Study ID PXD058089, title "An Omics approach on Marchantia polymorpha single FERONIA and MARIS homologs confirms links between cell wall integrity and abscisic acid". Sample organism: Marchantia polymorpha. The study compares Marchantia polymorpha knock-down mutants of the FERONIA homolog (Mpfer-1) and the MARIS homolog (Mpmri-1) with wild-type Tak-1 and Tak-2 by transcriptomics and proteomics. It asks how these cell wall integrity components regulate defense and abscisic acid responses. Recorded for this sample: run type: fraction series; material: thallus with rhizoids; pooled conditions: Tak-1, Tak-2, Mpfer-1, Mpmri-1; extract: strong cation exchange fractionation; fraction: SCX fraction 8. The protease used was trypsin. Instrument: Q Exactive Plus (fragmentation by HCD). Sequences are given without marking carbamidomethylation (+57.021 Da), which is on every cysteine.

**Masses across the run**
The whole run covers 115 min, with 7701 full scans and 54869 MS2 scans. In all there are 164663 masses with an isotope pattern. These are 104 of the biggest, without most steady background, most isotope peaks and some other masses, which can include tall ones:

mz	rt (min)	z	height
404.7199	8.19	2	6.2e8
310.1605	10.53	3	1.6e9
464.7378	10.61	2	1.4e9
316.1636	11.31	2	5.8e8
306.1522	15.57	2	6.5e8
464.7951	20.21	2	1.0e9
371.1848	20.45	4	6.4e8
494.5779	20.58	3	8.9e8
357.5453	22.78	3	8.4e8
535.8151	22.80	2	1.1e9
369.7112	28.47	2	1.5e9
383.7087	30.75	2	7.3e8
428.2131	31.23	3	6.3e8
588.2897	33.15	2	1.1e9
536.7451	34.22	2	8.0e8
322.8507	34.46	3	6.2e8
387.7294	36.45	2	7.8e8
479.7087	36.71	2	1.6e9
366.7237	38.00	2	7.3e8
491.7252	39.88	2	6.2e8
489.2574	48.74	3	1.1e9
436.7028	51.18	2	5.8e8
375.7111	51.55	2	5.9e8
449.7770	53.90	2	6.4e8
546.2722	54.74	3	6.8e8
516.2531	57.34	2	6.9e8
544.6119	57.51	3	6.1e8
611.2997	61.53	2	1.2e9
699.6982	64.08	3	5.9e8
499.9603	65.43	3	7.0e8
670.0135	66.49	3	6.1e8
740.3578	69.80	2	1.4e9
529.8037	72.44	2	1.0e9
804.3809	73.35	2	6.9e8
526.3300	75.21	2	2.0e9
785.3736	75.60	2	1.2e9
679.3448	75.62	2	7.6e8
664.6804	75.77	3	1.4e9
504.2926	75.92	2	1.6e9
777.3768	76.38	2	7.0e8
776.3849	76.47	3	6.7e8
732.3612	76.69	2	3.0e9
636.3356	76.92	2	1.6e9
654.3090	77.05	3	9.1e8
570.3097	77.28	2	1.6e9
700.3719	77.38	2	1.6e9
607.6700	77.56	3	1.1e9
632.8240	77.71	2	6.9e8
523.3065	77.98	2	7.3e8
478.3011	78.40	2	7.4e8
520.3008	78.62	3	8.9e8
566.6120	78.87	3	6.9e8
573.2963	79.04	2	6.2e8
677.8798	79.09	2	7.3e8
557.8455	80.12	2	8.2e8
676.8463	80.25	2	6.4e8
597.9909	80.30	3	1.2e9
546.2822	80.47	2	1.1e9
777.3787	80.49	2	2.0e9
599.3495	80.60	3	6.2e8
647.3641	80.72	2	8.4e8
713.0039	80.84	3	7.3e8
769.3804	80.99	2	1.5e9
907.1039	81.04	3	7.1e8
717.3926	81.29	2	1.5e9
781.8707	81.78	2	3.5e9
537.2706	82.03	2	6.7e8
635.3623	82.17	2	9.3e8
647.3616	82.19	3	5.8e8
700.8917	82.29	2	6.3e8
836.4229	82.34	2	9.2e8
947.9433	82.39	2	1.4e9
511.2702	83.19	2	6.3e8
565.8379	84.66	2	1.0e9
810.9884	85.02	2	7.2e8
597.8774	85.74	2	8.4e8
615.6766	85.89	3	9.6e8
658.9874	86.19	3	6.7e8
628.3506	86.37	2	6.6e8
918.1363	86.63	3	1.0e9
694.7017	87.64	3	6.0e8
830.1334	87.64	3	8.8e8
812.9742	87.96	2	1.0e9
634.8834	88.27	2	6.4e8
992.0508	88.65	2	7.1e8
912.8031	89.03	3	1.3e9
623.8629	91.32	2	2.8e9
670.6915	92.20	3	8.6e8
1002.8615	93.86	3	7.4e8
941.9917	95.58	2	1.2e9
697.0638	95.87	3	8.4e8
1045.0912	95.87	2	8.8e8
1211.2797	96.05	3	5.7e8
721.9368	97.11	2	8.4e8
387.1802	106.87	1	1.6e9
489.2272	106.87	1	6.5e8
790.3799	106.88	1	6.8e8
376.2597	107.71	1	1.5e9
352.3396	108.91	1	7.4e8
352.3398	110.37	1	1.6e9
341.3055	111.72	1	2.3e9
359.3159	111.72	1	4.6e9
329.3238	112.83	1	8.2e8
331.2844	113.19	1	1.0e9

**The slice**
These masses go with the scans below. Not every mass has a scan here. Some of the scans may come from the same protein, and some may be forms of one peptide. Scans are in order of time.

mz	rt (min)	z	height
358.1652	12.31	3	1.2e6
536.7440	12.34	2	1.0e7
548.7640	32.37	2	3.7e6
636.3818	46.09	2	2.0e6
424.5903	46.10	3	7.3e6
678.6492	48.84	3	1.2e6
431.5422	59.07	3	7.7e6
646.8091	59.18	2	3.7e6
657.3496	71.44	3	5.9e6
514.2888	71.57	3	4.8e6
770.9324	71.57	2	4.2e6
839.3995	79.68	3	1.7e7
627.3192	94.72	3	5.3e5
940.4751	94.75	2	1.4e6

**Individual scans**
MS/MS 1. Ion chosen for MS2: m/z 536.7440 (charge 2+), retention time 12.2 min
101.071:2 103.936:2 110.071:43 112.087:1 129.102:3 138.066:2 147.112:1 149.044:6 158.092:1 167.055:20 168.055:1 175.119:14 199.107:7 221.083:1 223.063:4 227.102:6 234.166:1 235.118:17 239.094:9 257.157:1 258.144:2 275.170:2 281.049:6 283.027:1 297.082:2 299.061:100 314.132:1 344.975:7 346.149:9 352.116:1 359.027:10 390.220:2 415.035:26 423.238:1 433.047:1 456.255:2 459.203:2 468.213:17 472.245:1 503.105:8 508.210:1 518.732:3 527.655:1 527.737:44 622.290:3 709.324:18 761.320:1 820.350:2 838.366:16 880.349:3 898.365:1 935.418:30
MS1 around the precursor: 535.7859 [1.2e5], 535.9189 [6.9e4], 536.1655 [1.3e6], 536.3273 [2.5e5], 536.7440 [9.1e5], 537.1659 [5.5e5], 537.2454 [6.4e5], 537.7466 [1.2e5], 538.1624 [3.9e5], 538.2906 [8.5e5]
Candidates:
  HPESGFQDR - 0.99
Source protein: Methionine S-methyltransferase (MARPO_0008s0067, A0A2R6XMG7)
Peak annotations: {"Q immonium": 101.071, "H immonium": 110.071, "R-NH3 immonium": 112.087, "y1-NH3": 158.092, "y1": 175.119, "internal PE-CO": 199.107, "internal PE": 227.102, "b2": 235.118, "internal PES": 314.132, "b3-H2O": 346.149, "y8-H2O^2": 459.203, "y8^2": 468.213, "b5": 508.210, "prec-H2O^2": 527.737, "y5": 622.290, "y6": 709.324, "y7-H2O": 820.350, "y7": 838.366, "b8-H2O": 880.349, "b8": 898.365, "y8": 935.418}

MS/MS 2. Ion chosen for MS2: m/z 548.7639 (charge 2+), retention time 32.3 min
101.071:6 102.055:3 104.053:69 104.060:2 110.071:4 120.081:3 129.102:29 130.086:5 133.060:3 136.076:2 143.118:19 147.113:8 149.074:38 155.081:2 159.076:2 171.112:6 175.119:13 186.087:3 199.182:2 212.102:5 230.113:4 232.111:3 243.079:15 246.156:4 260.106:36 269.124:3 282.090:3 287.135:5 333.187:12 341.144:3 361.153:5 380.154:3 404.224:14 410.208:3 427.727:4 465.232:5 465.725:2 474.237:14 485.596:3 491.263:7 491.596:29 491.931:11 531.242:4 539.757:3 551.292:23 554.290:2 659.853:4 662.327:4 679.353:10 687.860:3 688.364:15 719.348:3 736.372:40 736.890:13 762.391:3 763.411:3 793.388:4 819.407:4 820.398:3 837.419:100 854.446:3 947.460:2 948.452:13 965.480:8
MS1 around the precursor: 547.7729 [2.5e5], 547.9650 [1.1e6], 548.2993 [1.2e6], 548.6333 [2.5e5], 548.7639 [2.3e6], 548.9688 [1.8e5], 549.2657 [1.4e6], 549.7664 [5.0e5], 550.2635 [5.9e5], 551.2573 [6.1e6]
Candidates:
  MQTGQFASAR - 0.99
Source protein: S-adenosylmethionine transporter (AXG93_424s1010, A0A176WBD7)
Peak annotations: {"Q immonium": 101.071, "M immonium": 104.053, "F immonium": 120.081, "internal TG": 159.076, "y1": 175.119, "internal GQ": 186.087, "internal QT-H2O": 212.102, "internal QT": 230.113, "a2": 232.111, "b2-NH3": 243.079, "y2": 246.156, "b2": 260.106, "internal QTG-H2O": 269.124, "internal QTG": 287.135, "y3": 333.187, "b3": 361.153, "y4": 404.224, "y8-H2O^2": 410.208, "y9-H2O^2": 474.237, "prec-H2O^2": 539.757, "y5": 551.292, "y6-NH3": 662.327, "y6": 679.353, "y7-NH3": 719.348, "y7": 736.372, "y8-H2O": 819.407, "y8-NH3": 820.398, "y8": 837.419, "y9-H2O": 947.460, "y9-NH3": 948.452, "y9": 965.480}

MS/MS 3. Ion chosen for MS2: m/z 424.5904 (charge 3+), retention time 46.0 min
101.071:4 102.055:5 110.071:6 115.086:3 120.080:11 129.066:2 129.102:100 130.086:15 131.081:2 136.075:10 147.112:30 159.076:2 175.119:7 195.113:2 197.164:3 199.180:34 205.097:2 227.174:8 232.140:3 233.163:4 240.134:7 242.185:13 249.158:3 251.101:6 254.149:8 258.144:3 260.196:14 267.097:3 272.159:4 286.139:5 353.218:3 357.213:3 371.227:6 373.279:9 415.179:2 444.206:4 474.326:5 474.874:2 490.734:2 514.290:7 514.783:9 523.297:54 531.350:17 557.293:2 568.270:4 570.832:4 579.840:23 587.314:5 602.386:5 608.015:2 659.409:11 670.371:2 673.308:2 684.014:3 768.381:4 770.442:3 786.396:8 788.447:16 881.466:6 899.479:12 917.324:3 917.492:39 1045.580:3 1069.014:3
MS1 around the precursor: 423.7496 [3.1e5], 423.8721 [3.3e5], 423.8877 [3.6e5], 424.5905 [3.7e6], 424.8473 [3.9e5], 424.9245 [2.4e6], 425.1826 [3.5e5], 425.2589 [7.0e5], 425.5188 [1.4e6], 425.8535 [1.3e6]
Candidates:
  IIKEEGAGTLLK - 0.99
Source protein: S-adenosylmethionine transporter (AXG93_424s1010, A0A176WBD7)
Peak annotations: {"internal GA-CO": 101.071, "E immonium": 102.055, "internal GA": 129.066, "y1-H2O": 129.102, "y1-NH3": 130.086, "internal GT-CO": 131.081, "y1": 147.112, "internal GT": 159.076, "a2": 199.180, "b2": 227.174, "internal KE-H2O": 240.134, "y2-H2O": 242.185, "internal GTL-H2O": 254.149, "internal KE": 258.144, "y2": 260.196, "internal GTL": 272.159, "internal IKE-H2O": 353.218, "internal IKE": 371.227, "y3": 373.279, "internal KEEG": 444.206, "y4": 474.326, "y10-H2O^2": 514.290, "y10-NH3^2": 514.783, "y10^2": 523.297, "y5": 531.350, "y11-H2O^2": 570.832, "y11^2": 579.840, "y6": 602.386, "y7": 659.409, "b6": 670.371, "y8-H2O": 770.442, "y8": 788.447, "b9-H2O": 881.466, "b9": 899.479, "y9": 917.492, "y10": 1045.580}

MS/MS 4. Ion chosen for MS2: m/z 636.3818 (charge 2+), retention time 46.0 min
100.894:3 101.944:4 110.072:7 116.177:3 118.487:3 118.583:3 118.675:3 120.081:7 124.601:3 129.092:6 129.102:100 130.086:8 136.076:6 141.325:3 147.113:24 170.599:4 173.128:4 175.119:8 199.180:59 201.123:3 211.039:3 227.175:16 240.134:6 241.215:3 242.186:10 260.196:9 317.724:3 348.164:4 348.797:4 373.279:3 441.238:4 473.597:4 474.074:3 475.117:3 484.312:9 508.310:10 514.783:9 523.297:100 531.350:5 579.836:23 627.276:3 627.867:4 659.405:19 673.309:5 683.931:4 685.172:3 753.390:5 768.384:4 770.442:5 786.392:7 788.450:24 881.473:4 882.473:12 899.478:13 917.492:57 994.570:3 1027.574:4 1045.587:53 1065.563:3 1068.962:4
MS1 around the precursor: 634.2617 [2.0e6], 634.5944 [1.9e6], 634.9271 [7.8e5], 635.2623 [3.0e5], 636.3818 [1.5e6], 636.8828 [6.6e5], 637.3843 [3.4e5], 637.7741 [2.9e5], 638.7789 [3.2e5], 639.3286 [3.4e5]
Same neutral mass as scan 3, in a different charge state and at about the same time. Recurring here: that scan's y3, y5, y7, y8, y9, y10, y10^2 and y11^2.
Candidates:
  IIKEEGAGTLLK - 0.99
Source protein: S-adenosylmethionine transporter (AXG93_424s1010, A0A176WBD7)
Peak annotations: {"y1-H2O": 129.102, "y1-NH3": 130.086, "y1": 147.113, "a2": 199.180, "b2": 227.175, "y2-H2O": 242.186, "y2": 260.196, "y3": 373.279, "b9-H2O^2": 441.238, "b4": 484.312, "y10-NH3^2": 514.783, "y10^2": 523.297, "y5": 531.350, "y11^2": 579.836, "prec-NH3^2": 627.867, "y7": 659.405, "y8-H2O": 770.442, "y8": 788.450, "b9-H2O": 881.473, "b9": 899.478, "y9": 917.492, "y10-H2O": 1027.574, "y10": 1045.587}

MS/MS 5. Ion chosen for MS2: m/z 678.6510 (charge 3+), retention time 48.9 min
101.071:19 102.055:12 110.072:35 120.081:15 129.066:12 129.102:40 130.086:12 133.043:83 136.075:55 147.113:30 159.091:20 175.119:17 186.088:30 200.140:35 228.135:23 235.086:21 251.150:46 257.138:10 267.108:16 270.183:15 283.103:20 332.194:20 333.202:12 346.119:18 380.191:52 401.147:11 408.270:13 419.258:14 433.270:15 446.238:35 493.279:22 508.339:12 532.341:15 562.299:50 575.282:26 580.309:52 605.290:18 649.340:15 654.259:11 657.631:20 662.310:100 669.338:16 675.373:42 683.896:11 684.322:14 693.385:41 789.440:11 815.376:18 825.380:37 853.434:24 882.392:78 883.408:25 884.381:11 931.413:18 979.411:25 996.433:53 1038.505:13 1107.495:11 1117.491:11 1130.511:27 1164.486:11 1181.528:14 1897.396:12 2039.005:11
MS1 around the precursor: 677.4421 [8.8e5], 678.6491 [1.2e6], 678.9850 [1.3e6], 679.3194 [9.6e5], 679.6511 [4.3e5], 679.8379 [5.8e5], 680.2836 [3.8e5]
Candidates:
  IHELSLCGQNGYSENGQK - 0.99
Source protein: Methionine S-methyltransferase (MARPO_0008s0067, A0A2R6XMG7)
Peak annotations: {"Q immonium": 101.071, "E immonium": 102.055, "H immonium": 110.072, "y1-H2O": 129.102, "y1-NH3": 130.086, "C(cam) immonium": 133.043, "Y immonium": 136.075, "y1": 147.113, "internal GQ": 186.088, "b2": 251.150, "internal HE": 267.108, "y3": 332.194, "internal CGQ": 346.119, "b3": 380.191, "y4": 446.238, "b4": 493.279, "b5-H2O": 562.299, "y5": 575.282, "b5": 580.309, "b11^2": 605.290, "y6": 662.310, "b6-H2O": 675.373, "b6": 693.385, "y7": 825.380, "b7": 853.434, "y8": 882.392, "y16-H2O^2": 883.408, "y9-NH3": 979.411, "y9": 996.433, "b9": 1038.505, "y11-NH3": 1164.486, "y11": 1181.528}

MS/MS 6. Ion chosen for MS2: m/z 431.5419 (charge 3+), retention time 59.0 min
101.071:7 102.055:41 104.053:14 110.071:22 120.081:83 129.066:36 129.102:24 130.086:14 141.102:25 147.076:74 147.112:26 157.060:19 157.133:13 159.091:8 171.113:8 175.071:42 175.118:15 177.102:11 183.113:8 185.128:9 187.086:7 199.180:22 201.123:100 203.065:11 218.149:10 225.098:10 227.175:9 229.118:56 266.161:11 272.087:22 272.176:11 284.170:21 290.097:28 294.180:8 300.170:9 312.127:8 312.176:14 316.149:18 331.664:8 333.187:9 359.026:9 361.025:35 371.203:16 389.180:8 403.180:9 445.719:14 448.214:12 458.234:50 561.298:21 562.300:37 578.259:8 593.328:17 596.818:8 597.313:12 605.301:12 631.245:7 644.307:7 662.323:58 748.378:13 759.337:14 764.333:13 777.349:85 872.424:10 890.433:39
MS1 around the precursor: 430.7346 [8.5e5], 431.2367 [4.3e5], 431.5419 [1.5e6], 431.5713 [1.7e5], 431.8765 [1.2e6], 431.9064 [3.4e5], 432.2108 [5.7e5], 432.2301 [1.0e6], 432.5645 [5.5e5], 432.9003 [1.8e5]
Candidates:
  SSDLLDGFSSHK - 0.99
Source protein: Methionine S-methyltransferase (MARPO_0008s0067, A0A2R6XMG7)
Peak annotations: {"H immonium": 110.071, "F immonium": 120.081, "y1-H2O": 129.102, "y1-NH3": 130.086, "a2": 147.076, "y1": 147.112, "b2-H2O": 157.060, "b2": 175.071, "y3-H2O^2": 177.102, "internal LL-CO": 199.180, "internal DL-CO": 201.123, "internal SD": 203.065, "internal SH": 225.098, "internal LL": 227.175, "internal DL": 229.118, "y2-H2O": 266.161, "b3-H2O": 272.087, "y2": 284.170, "b3": 290.097, "internal SSH": 312.127, "internal SDL": 316.149, "y6^2": 331.664, "y3": 371.203, "y7^2": 389.180, "b4": 403.180, "y8^2": 445.719, "y4": 458.234, "y5": 605.301, "y6-H2O": 644.307, "y6": 662.323, "y7-H2O": 759.337, "y7": 777.349, "y8-H2O": 872.424, "y8": 890.433}

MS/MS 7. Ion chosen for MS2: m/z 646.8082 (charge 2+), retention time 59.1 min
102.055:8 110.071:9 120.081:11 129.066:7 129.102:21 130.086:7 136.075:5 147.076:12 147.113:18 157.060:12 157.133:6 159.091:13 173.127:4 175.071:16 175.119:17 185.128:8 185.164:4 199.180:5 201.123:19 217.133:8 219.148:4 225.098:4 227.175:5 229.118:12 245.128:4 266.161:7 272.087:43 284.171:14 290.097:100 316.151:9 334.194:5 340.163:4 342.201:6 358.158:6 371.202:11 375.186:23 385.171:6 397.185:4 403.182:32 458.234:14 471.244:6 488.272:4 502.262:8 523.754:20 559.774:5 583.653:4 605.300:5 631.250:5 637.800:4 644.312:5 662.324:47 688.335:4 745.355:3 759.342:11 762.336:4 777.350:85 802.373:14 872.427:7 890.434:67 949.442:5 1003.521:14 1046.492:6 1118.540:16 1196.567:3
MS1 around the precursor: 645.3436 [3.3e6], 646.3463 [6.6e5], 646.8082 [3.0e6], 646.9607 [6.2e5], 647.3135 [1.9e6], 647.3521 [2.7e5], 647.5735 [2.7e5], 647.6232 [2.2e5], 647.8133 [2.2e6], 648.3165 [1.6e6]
The same neutral mass as scan 6, in a different charge state and at about the same time. Shared peaks include scan 6's y1, y2, y3, y4, y5, y6, y7 and y8.
Candidates:
  SSDLLDGFSSHK - 0.99
Source protein: Methionine S-methyltransferase (MARPO_0008s0067, A0A2R6XMG7)
Peak annotations: {"H immonium": 110.071, "F immonium": 120.081, "y1-H2O": 129.102, "y1-NH3": 130.086, "a2": 147.076, "y1": 147.113, "b2-H2O": 157.060, "b2": 175.071, "internal LL-CO": 199.180, "internal DL-CO": 201.123, "internal SH": 225.098, "internal LL": 227.175, "internal DL": 229.118, "y2-H2O": 266.161, "b3-H2O": 272.087, "y2": 284.171, "b3": 290.097, "internal SDL": 316.151, "internal DLL": 342.201, "y3": 371.202, "a4": 375.186, "b4-H2O": 385.171, "b4": 403.182, "y4": 458.234, "y9^2": 502.262, "y10^2": 559.774, "y5": 605.300, "prec-H2O^2": 637.800, "y6-H2O": 644.312, "y6": 662.324, "y7-H2O": 759.342, "y7": 777.350, "y8-H2O": 872.427, "y8": 890.434, "y9": 1003.521, "y10": 1118.540}

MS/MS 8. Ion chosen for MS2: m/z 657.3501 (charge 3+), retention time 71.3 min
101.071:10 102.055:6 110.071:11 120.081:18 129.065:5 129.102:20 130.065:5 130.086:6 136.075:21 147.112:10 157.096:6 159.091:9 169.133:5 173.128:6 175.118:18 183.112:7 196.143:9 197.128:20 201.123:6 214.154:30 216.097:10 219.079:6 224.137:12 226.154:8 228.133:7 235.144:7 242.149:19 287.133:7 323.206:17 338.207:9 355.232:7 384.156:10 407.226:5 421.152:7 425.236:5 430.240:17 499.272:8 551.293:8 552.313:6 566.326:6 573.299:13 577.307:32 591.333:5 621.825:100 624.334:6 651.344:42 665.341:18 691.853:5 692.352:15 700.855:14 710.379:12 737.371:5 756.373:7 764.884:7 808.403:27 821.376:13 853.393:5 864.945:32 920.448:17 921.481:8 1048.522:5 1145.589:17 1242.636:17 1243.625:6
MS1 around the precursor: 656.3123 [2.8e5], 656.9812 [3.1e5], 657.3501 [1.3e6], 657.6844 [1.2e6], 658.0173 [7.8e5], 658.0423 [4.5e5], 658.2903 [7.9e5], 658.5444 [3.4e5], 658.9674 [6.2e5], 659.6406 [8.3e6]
Candidates:
  QLLSQASPPKVEDFPSAR - 0.99
Source protein: S-adenosylmethionine transporter (AXG93_424s1010, A0A176WBD7)
Peak annotations: {"a1": 101.071, "E immonium": 102.055, "F immonium": 120.081, "internal LS-CO": 173.128, "y1": 175.118, "internal LS-H2O": 183.112, "internal LS": 201.123, "a2": 214.154, "internal SQ": 216.097, "b2-H2O": 224.137, "internal PK": 226.154, "b2": 242.149, "internal SQA": 287.133, "internal PPK": 323.206, "b3-NH3": 338.207, "b3": 355.232, "b4-NH3": 425.236, "y4": 430.240, "b5-H2O": 552.313, "b11-H2O^2": 566.326, "y10^2": 573.299, "y5": 577.307, "y11^2": 621.825, "b6-NH3": 624.334, "prec-H2O^3": 651.344, "y12^2": 665.341, "y13-H2O^2": 691.853, "y13-NH3^2": 692.352, "y13^2": 700.855, "b7-H2O": 710.379, "y14-NH3^2": 756.373, "y14^2": 764.884, "y15^2": 808.403, "y7": 821.376, "y16^2": 864.945, "y8": 920.448, "y17^2": 921.481, "y10": 1145.589, "y11": 1242.636}

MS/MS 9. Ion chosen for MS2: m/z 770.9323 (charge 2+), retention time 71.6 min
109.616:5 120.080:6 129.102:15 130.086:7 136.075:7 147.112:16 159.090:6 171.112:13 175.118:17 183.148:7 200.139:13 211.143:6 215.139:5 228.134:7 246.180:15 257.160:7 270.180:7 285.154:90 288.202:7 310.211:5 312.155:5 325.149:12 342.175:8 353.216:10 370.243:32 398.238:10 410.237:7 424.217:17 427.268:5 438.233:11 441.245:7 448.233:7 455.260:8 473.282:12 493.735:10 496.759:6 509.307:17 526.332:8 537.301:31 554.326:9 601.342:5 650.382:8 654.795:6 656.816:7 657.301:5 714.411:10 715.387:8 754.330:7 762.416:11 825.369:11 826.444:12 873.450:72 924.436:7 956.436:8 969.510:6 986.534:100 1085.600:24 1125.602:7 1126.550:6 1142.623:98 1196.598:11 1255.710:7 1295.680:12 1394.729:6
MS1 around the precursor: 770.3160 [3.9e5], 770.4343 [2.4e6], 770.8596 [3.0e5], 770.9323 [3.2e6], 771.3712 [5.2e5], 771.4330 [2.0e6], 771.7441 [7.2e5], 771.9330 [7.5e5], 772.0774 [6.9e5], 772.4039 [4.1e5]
Candidates:
  LGNIGVLTGNQGQIR picked at isotope +1 - 0.90
Peak annotations: {"b2": 171.112, "y1": 175.118, "internal NI-CO": 200.139, "internal LT": 215.139, "internal NI": 228.134, "a3": 257.160, "internal IGV": 270.180, "b3": 285.154, "y2": 288.202, "internal GNIG": 342.175, "a4": 370.243, "b4": 398.238, "a5": 427.268, "b5-NH3": 438.233, "b5": 455.260, "y4": 473.282, "a6": 526.332, "b6-NH3": 537.301, "b6": 554.326, "y5": 601.342, "b7-NH3": 650.382, "y6": 715.387, "y8": 873.450, "y9-NH3": 969.510, "y9": 986.534, "y10": 1085.600, "y11-NH3": 1125.602, "y11": 1142.623, "y12": 1255.710}

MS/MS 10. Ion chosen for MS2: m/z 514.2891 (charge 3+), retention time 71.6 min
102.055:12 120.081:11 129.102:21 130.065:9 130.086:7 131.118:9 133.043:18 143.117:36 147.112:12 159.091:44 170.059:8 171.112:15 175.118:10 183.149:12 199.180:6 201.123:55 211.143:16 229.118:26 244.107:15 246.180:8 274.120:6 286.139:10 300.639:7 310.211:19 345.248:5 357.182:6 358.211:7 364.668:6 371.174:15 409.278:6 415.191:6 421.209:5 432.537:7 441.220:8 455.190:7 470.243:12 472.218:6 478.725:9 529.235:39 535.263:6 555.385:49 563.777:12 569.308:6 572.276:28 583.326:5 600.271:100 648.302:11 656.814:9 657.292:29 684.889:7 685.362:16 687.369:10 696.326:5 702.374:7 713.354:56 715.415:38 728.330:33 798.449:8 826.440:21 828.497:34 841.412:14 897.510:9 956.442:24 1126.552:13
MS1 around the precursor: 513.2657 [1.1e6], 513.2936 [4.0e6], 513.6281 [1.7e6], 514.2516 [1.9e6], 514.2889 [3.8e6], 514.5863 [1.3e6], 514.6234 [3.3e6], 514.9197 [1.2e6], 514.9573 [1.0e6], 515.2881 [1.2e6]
Candidates:
  REENALLCPLVVK - 0.99
Source protein: Methionine S-methyltransferase (MARPO_0008s0067, A0A2R6XMG7)
Peak annotations: {"E immonium": 102.055, "y1-H2O": 129.102, "y1-NH3": 130.086, "C(cam) immonium": 133.043, "y1": 147.112, "y2": 246.180, "b5^2": 300.639, "internal PLV": 310.211, "y3": 345.248, "b6^2": 357.182, "y6^2": 358.211, "internal LCP": 371.174, "internal PLVV": 409.278, "b3": 415.191, "internal CPLV": 470.243, "b4": 529.235, "y5": 555.385, "a5": 572.276, "b5": 600.271, "a6": 685.362, "b6-NH3": 696.326, "b6": 713.354, "y6": 715.415, "a7": 798.449, "b7": 826.440, "y7": 828.497}
Likely also present: VEWGIDLASEHER, charge 3, m/z 514.25; its peaks: y1 175.118, b2 229.118, y3 441.220, b4 472.218, y5 657.292, y6 728.330, y7 841.412, y8 956.442, y10 1126.552

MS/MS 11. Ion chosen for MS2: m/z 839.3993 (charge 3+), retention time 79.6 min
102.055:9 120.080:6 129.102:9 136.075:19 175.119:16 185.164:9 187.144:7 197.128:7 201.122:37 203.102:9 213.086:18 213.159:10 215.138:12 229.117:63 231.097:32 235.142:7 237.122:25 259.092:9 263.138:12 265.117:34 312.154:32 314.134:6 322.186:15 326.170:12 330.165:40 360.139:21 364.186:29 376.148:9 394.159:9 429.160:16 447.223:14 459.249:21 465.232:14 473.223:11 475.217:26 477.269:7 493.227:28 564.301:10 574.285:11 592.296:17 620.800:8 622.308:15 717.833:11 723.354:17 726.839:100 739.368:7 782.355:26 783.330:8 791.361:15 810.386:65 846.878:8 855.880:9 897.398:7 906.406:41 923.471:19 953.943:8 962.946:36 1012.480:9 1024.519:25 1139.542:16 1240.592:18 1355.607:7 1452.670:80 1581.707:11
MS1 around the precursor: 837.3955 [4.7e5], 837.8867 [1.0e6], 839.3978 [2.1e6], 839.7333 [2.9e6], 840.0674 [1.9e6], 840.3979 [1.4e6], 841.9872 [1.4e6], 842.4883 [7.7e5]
Candidates:
  VETYVITEEPDTDTISTYHFR - 0.99
Source protein: Methionine S-methyltransferase (MARPO_0008s0067, A0A2R6XMG7)
Peak annotations: {"E immonium": 102.055, "F immonium": 120.080, "Y immonium": 136.075, "y1": 175.119, "internal VI-CO": 185.164, "internal IT-CO": 187.144, "internal IT-H2O": 197.128, "a2": 201.122, "internal ET-CO": 203.102, "internal PD": 213.086, "internal VI": 213.159, "internal IT": 215.138, "b2": 229.117, "internal ET": 231.097, "internal YV-CO": 235.142, "internal TY-CO": 237.122, "internal EE": 259.092, "internal YV": 263.138, "internal TY": 265.117, "b3-H2O": 312.154, "internal PDT": 314.134, "y2": 322.186, "b3": 330.165, "internal TEE": 360.139, "internal TYV": 364.186, "internal ETY-H2O": 376.148, "internal ETY": 394.159, "internal PDTD": 429.160, "y3": 459.249, "a4": 465.232, "internal ITEE": 473.223, "b4-H2O": 475.217, "internal TYVI": 477.269, "b4": 493.227, "a5": 564.301, "b5-H2O": 574.285, "b5": 592.296, "y10^2": 620.800, "y4": 622.308, "y12-H2O^2": 717.833, "y5": 723.354, "y12^2": 726.839, "y13-H2O^2": 782.355, "y13^2": 791.361, "y6": 810.386, "y14-H2O^2": 846.878, "y14^2": 855.880, "y15-H2O^2": 897.398, "y15^2": 906.406, "y7": 923.471, "y16-H2O^2": 953.943, "y16^2": 962.946, "y17^2": 1012.480, "y8": 1024.519, "y9": 1139.542, "y10": 1240.592, "y11": 1355.607, "y12": 1452.670, "y13": 1581.707}

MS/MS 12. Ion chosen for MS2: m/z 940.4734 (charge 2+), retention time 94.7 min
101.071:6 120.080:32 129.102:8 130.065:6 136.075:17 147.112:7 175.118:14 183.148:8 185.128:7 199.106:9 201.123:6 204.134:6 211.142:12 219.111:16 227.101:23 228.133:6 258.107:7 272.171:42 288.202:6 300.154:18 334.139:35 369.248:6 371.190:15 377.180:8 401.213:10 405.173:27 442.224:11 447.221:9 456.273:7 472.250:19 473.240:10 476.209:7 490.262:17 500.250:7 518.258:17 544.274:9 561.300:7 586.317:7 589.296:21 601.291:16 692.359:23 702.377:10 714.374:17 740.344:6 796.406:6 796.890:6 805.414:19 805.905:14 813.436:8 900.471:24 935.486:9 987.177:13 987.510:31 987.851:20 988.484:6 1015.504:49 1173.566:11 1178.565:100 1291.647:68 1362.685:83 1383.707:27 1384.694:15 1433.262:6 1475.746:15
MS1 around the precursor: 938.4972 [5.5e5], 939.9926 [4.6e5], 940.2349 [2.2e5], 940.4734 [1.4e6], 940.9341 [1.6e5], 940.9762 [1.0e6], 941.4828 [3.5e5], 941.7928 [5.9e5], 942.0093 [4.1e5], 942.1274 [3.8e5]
Candidates:
  FADALALYDSVLEAEPR - 0.99
Source protein: Probable UDP-N-acetylglucosamine--peptide N-acetylglucosaminyltransferase SPINDLY (AXG93_939s1350, A0A176VNS1)
Peak annotations: {"F immonium": 120.080, "Y immonium": 136.075, "y1": 175.118, "internal AL": 185.128, "internal EP-CO": 199.106, "b2": 219.111, "internal EP": 227.101, "internal ADA": 258.107, "y2": 272.171, "internal DAL": 300.154, "b3": 334.139, "internal ALAL": 369.248, "internal ADAL": 371.190, "a4": 377.180, "y3": 401.213, "b4": 405.173, "y8-NH3^2": 442.224, "y4": 472.250, "a5": 490.262, "b5-H2O": 500.250, "b5": 518.258, "a6": 561.300, "b6": 589.296, "y5": 601.291, "b7": 702.377, "y6": 714.374, "y7": 813.436, "y8": 900.471, "y9": 1015.504, "y10": 1178.565, "y11": 1291.647, "y12": 1362.685}

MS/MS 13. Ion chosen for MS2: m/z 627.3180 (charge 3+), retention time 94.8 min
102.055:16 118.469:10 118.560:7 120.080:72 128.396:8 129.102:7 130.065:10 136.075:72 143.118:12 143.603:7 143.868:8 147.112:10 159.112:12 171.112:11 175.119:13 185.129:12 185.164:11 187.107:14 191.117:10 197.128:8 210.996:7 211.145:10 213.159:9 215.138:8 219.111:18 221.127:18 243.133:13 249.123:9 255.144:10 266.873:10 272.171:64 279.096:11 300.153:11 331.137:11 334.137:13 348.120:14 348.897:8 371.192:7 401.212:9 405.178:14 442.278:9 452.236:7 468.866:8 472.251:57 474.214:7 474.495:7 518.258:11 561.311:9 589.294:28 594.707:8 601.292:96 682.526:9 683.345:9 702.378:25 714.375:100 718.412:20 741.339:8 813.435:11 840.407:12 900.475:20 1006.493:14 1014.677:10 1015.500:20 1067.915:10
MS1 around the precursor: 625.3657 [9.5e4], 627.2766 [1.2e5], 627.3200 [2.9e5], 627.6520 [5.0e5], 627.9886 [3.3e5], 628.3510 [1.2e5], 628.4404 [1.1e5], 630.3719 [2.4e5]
The same neutral mass as scan 12, at another charge and at about the same time. Recurring here: scan 12's y2, y3, y4, y5, y6, y7, y8 and y9.
Candidates:
  FADALALYDSVLEAEPR - 0.99
Source protein: Probable UDP-N-acetylglucosamine--peptide N-acetylglucosaminyltransferase SPINDLY (AXG93_939s1350, A0A176VNS1)
Peak annotations: {"E immonium": 102.055, "F immonium": 120.080, "Y immonium": 136.075, "internal SV-CO": 159.112, "y1": 175.119, "internal AL": 185.129, "internal VL-CO": 185.164, "internal SV": 187.107, "a2": 191.117, "internal VL": 213.159, "internal LE-CO": 215.138, "b2": 219.111, "internal LE": 243.133, "y2-NH3": 255.144, "y2": 272.171, "internal YD": 279.096, "internal DAL": 300.153, "b3": 334.137, "internal ADAL": 371.192, "y3": 401.212, "b4": 405.178, "y4": 472.251, "b5": 518.258, "b6": 589.294, "y5": 601.292, "b7": 702.378, "y6": 714.375, "y7": 813.435, "y8": 900.475, "y9": 1015.500}

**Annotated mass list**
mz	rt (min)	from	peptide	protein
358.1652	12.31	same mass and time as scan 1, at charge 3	HPESGFQDR	Methionine S-methyltransferase (A0A2R6XMG7)
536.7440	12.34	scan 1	HPESGFQDR	Methionine S-methyltransferase (A0A2R6XMG7)
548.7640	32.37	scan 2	MQTGQFASAR	S-adenosylmethionine transporter (A0A176WBD7)
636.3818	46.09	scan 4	IIKEEGAGTLLK	S-adenosylmethionine transporter (A0A176WBD7)
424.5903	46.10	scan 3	IIKEEGAGTLLK	S-adenosylmethionine transporter (A0A176WBD7)
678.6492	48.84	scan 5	IHELSLCGQNGYSENGQK	Methionine S-methyltransferase (A0A2R6XMG7)
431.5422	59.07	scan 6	SSDLLDGFSSHK	Methionine S-methyltransferase (A0A2R6XMG7)
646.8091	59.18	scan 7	SSDLLDGFSSHK	Methionine S-methyltransferase (A0A2R6XMG7)
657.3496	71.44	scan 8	QLLSQASPPKVEDFPSAR	S-adenosylmethionine transporter (A0A176WBD7)
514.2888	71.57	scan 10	REENALLCPLVVK	Methionine S-methyltransferase (A0A2R6XMG7)
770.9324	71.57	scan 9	LGNIGVLTGNQGQIR picked at isotope +1	-
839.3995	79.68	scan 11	VETYVITEEPDTDTISTYHFR	Methionine S-methyltransferase (A0A2R6XMG7)
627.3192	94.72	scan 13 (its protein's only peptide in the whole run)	FADALALYDSVLEAEPR	Probable UDP-N-acetylglucosamine--peptide N-acetylglucosaminyltransferase SPINDLY (A0A176VNS1) (rests on one peptide)
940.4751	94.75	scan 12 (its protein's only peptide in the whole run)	FADALALYDSVLEAEPR	Probable UDP-N-acetylglucosamine--peptide N-acetylglucosaminyltransferase SPINDLY (A0A176VNS1) (rests on one peptide)

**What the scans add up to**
- Scans 1, 5, 6, 7, 10 and 11: 5 peptides of Methionine S-methyltransferase (MARPO_0008s0067, A0A2R6XMG7). These scans cover residues 47-85, 111-119, 709-721 and 958-969 of its 1079 residues.
- Scans 2, 3, 4 and 8: 3 peptides of S-adenosylmethionine transporter (AXG93_424s1010, A0A176WBD7). These scans cover residues 192-201, 302-313 and 338-355 of its 357 residues.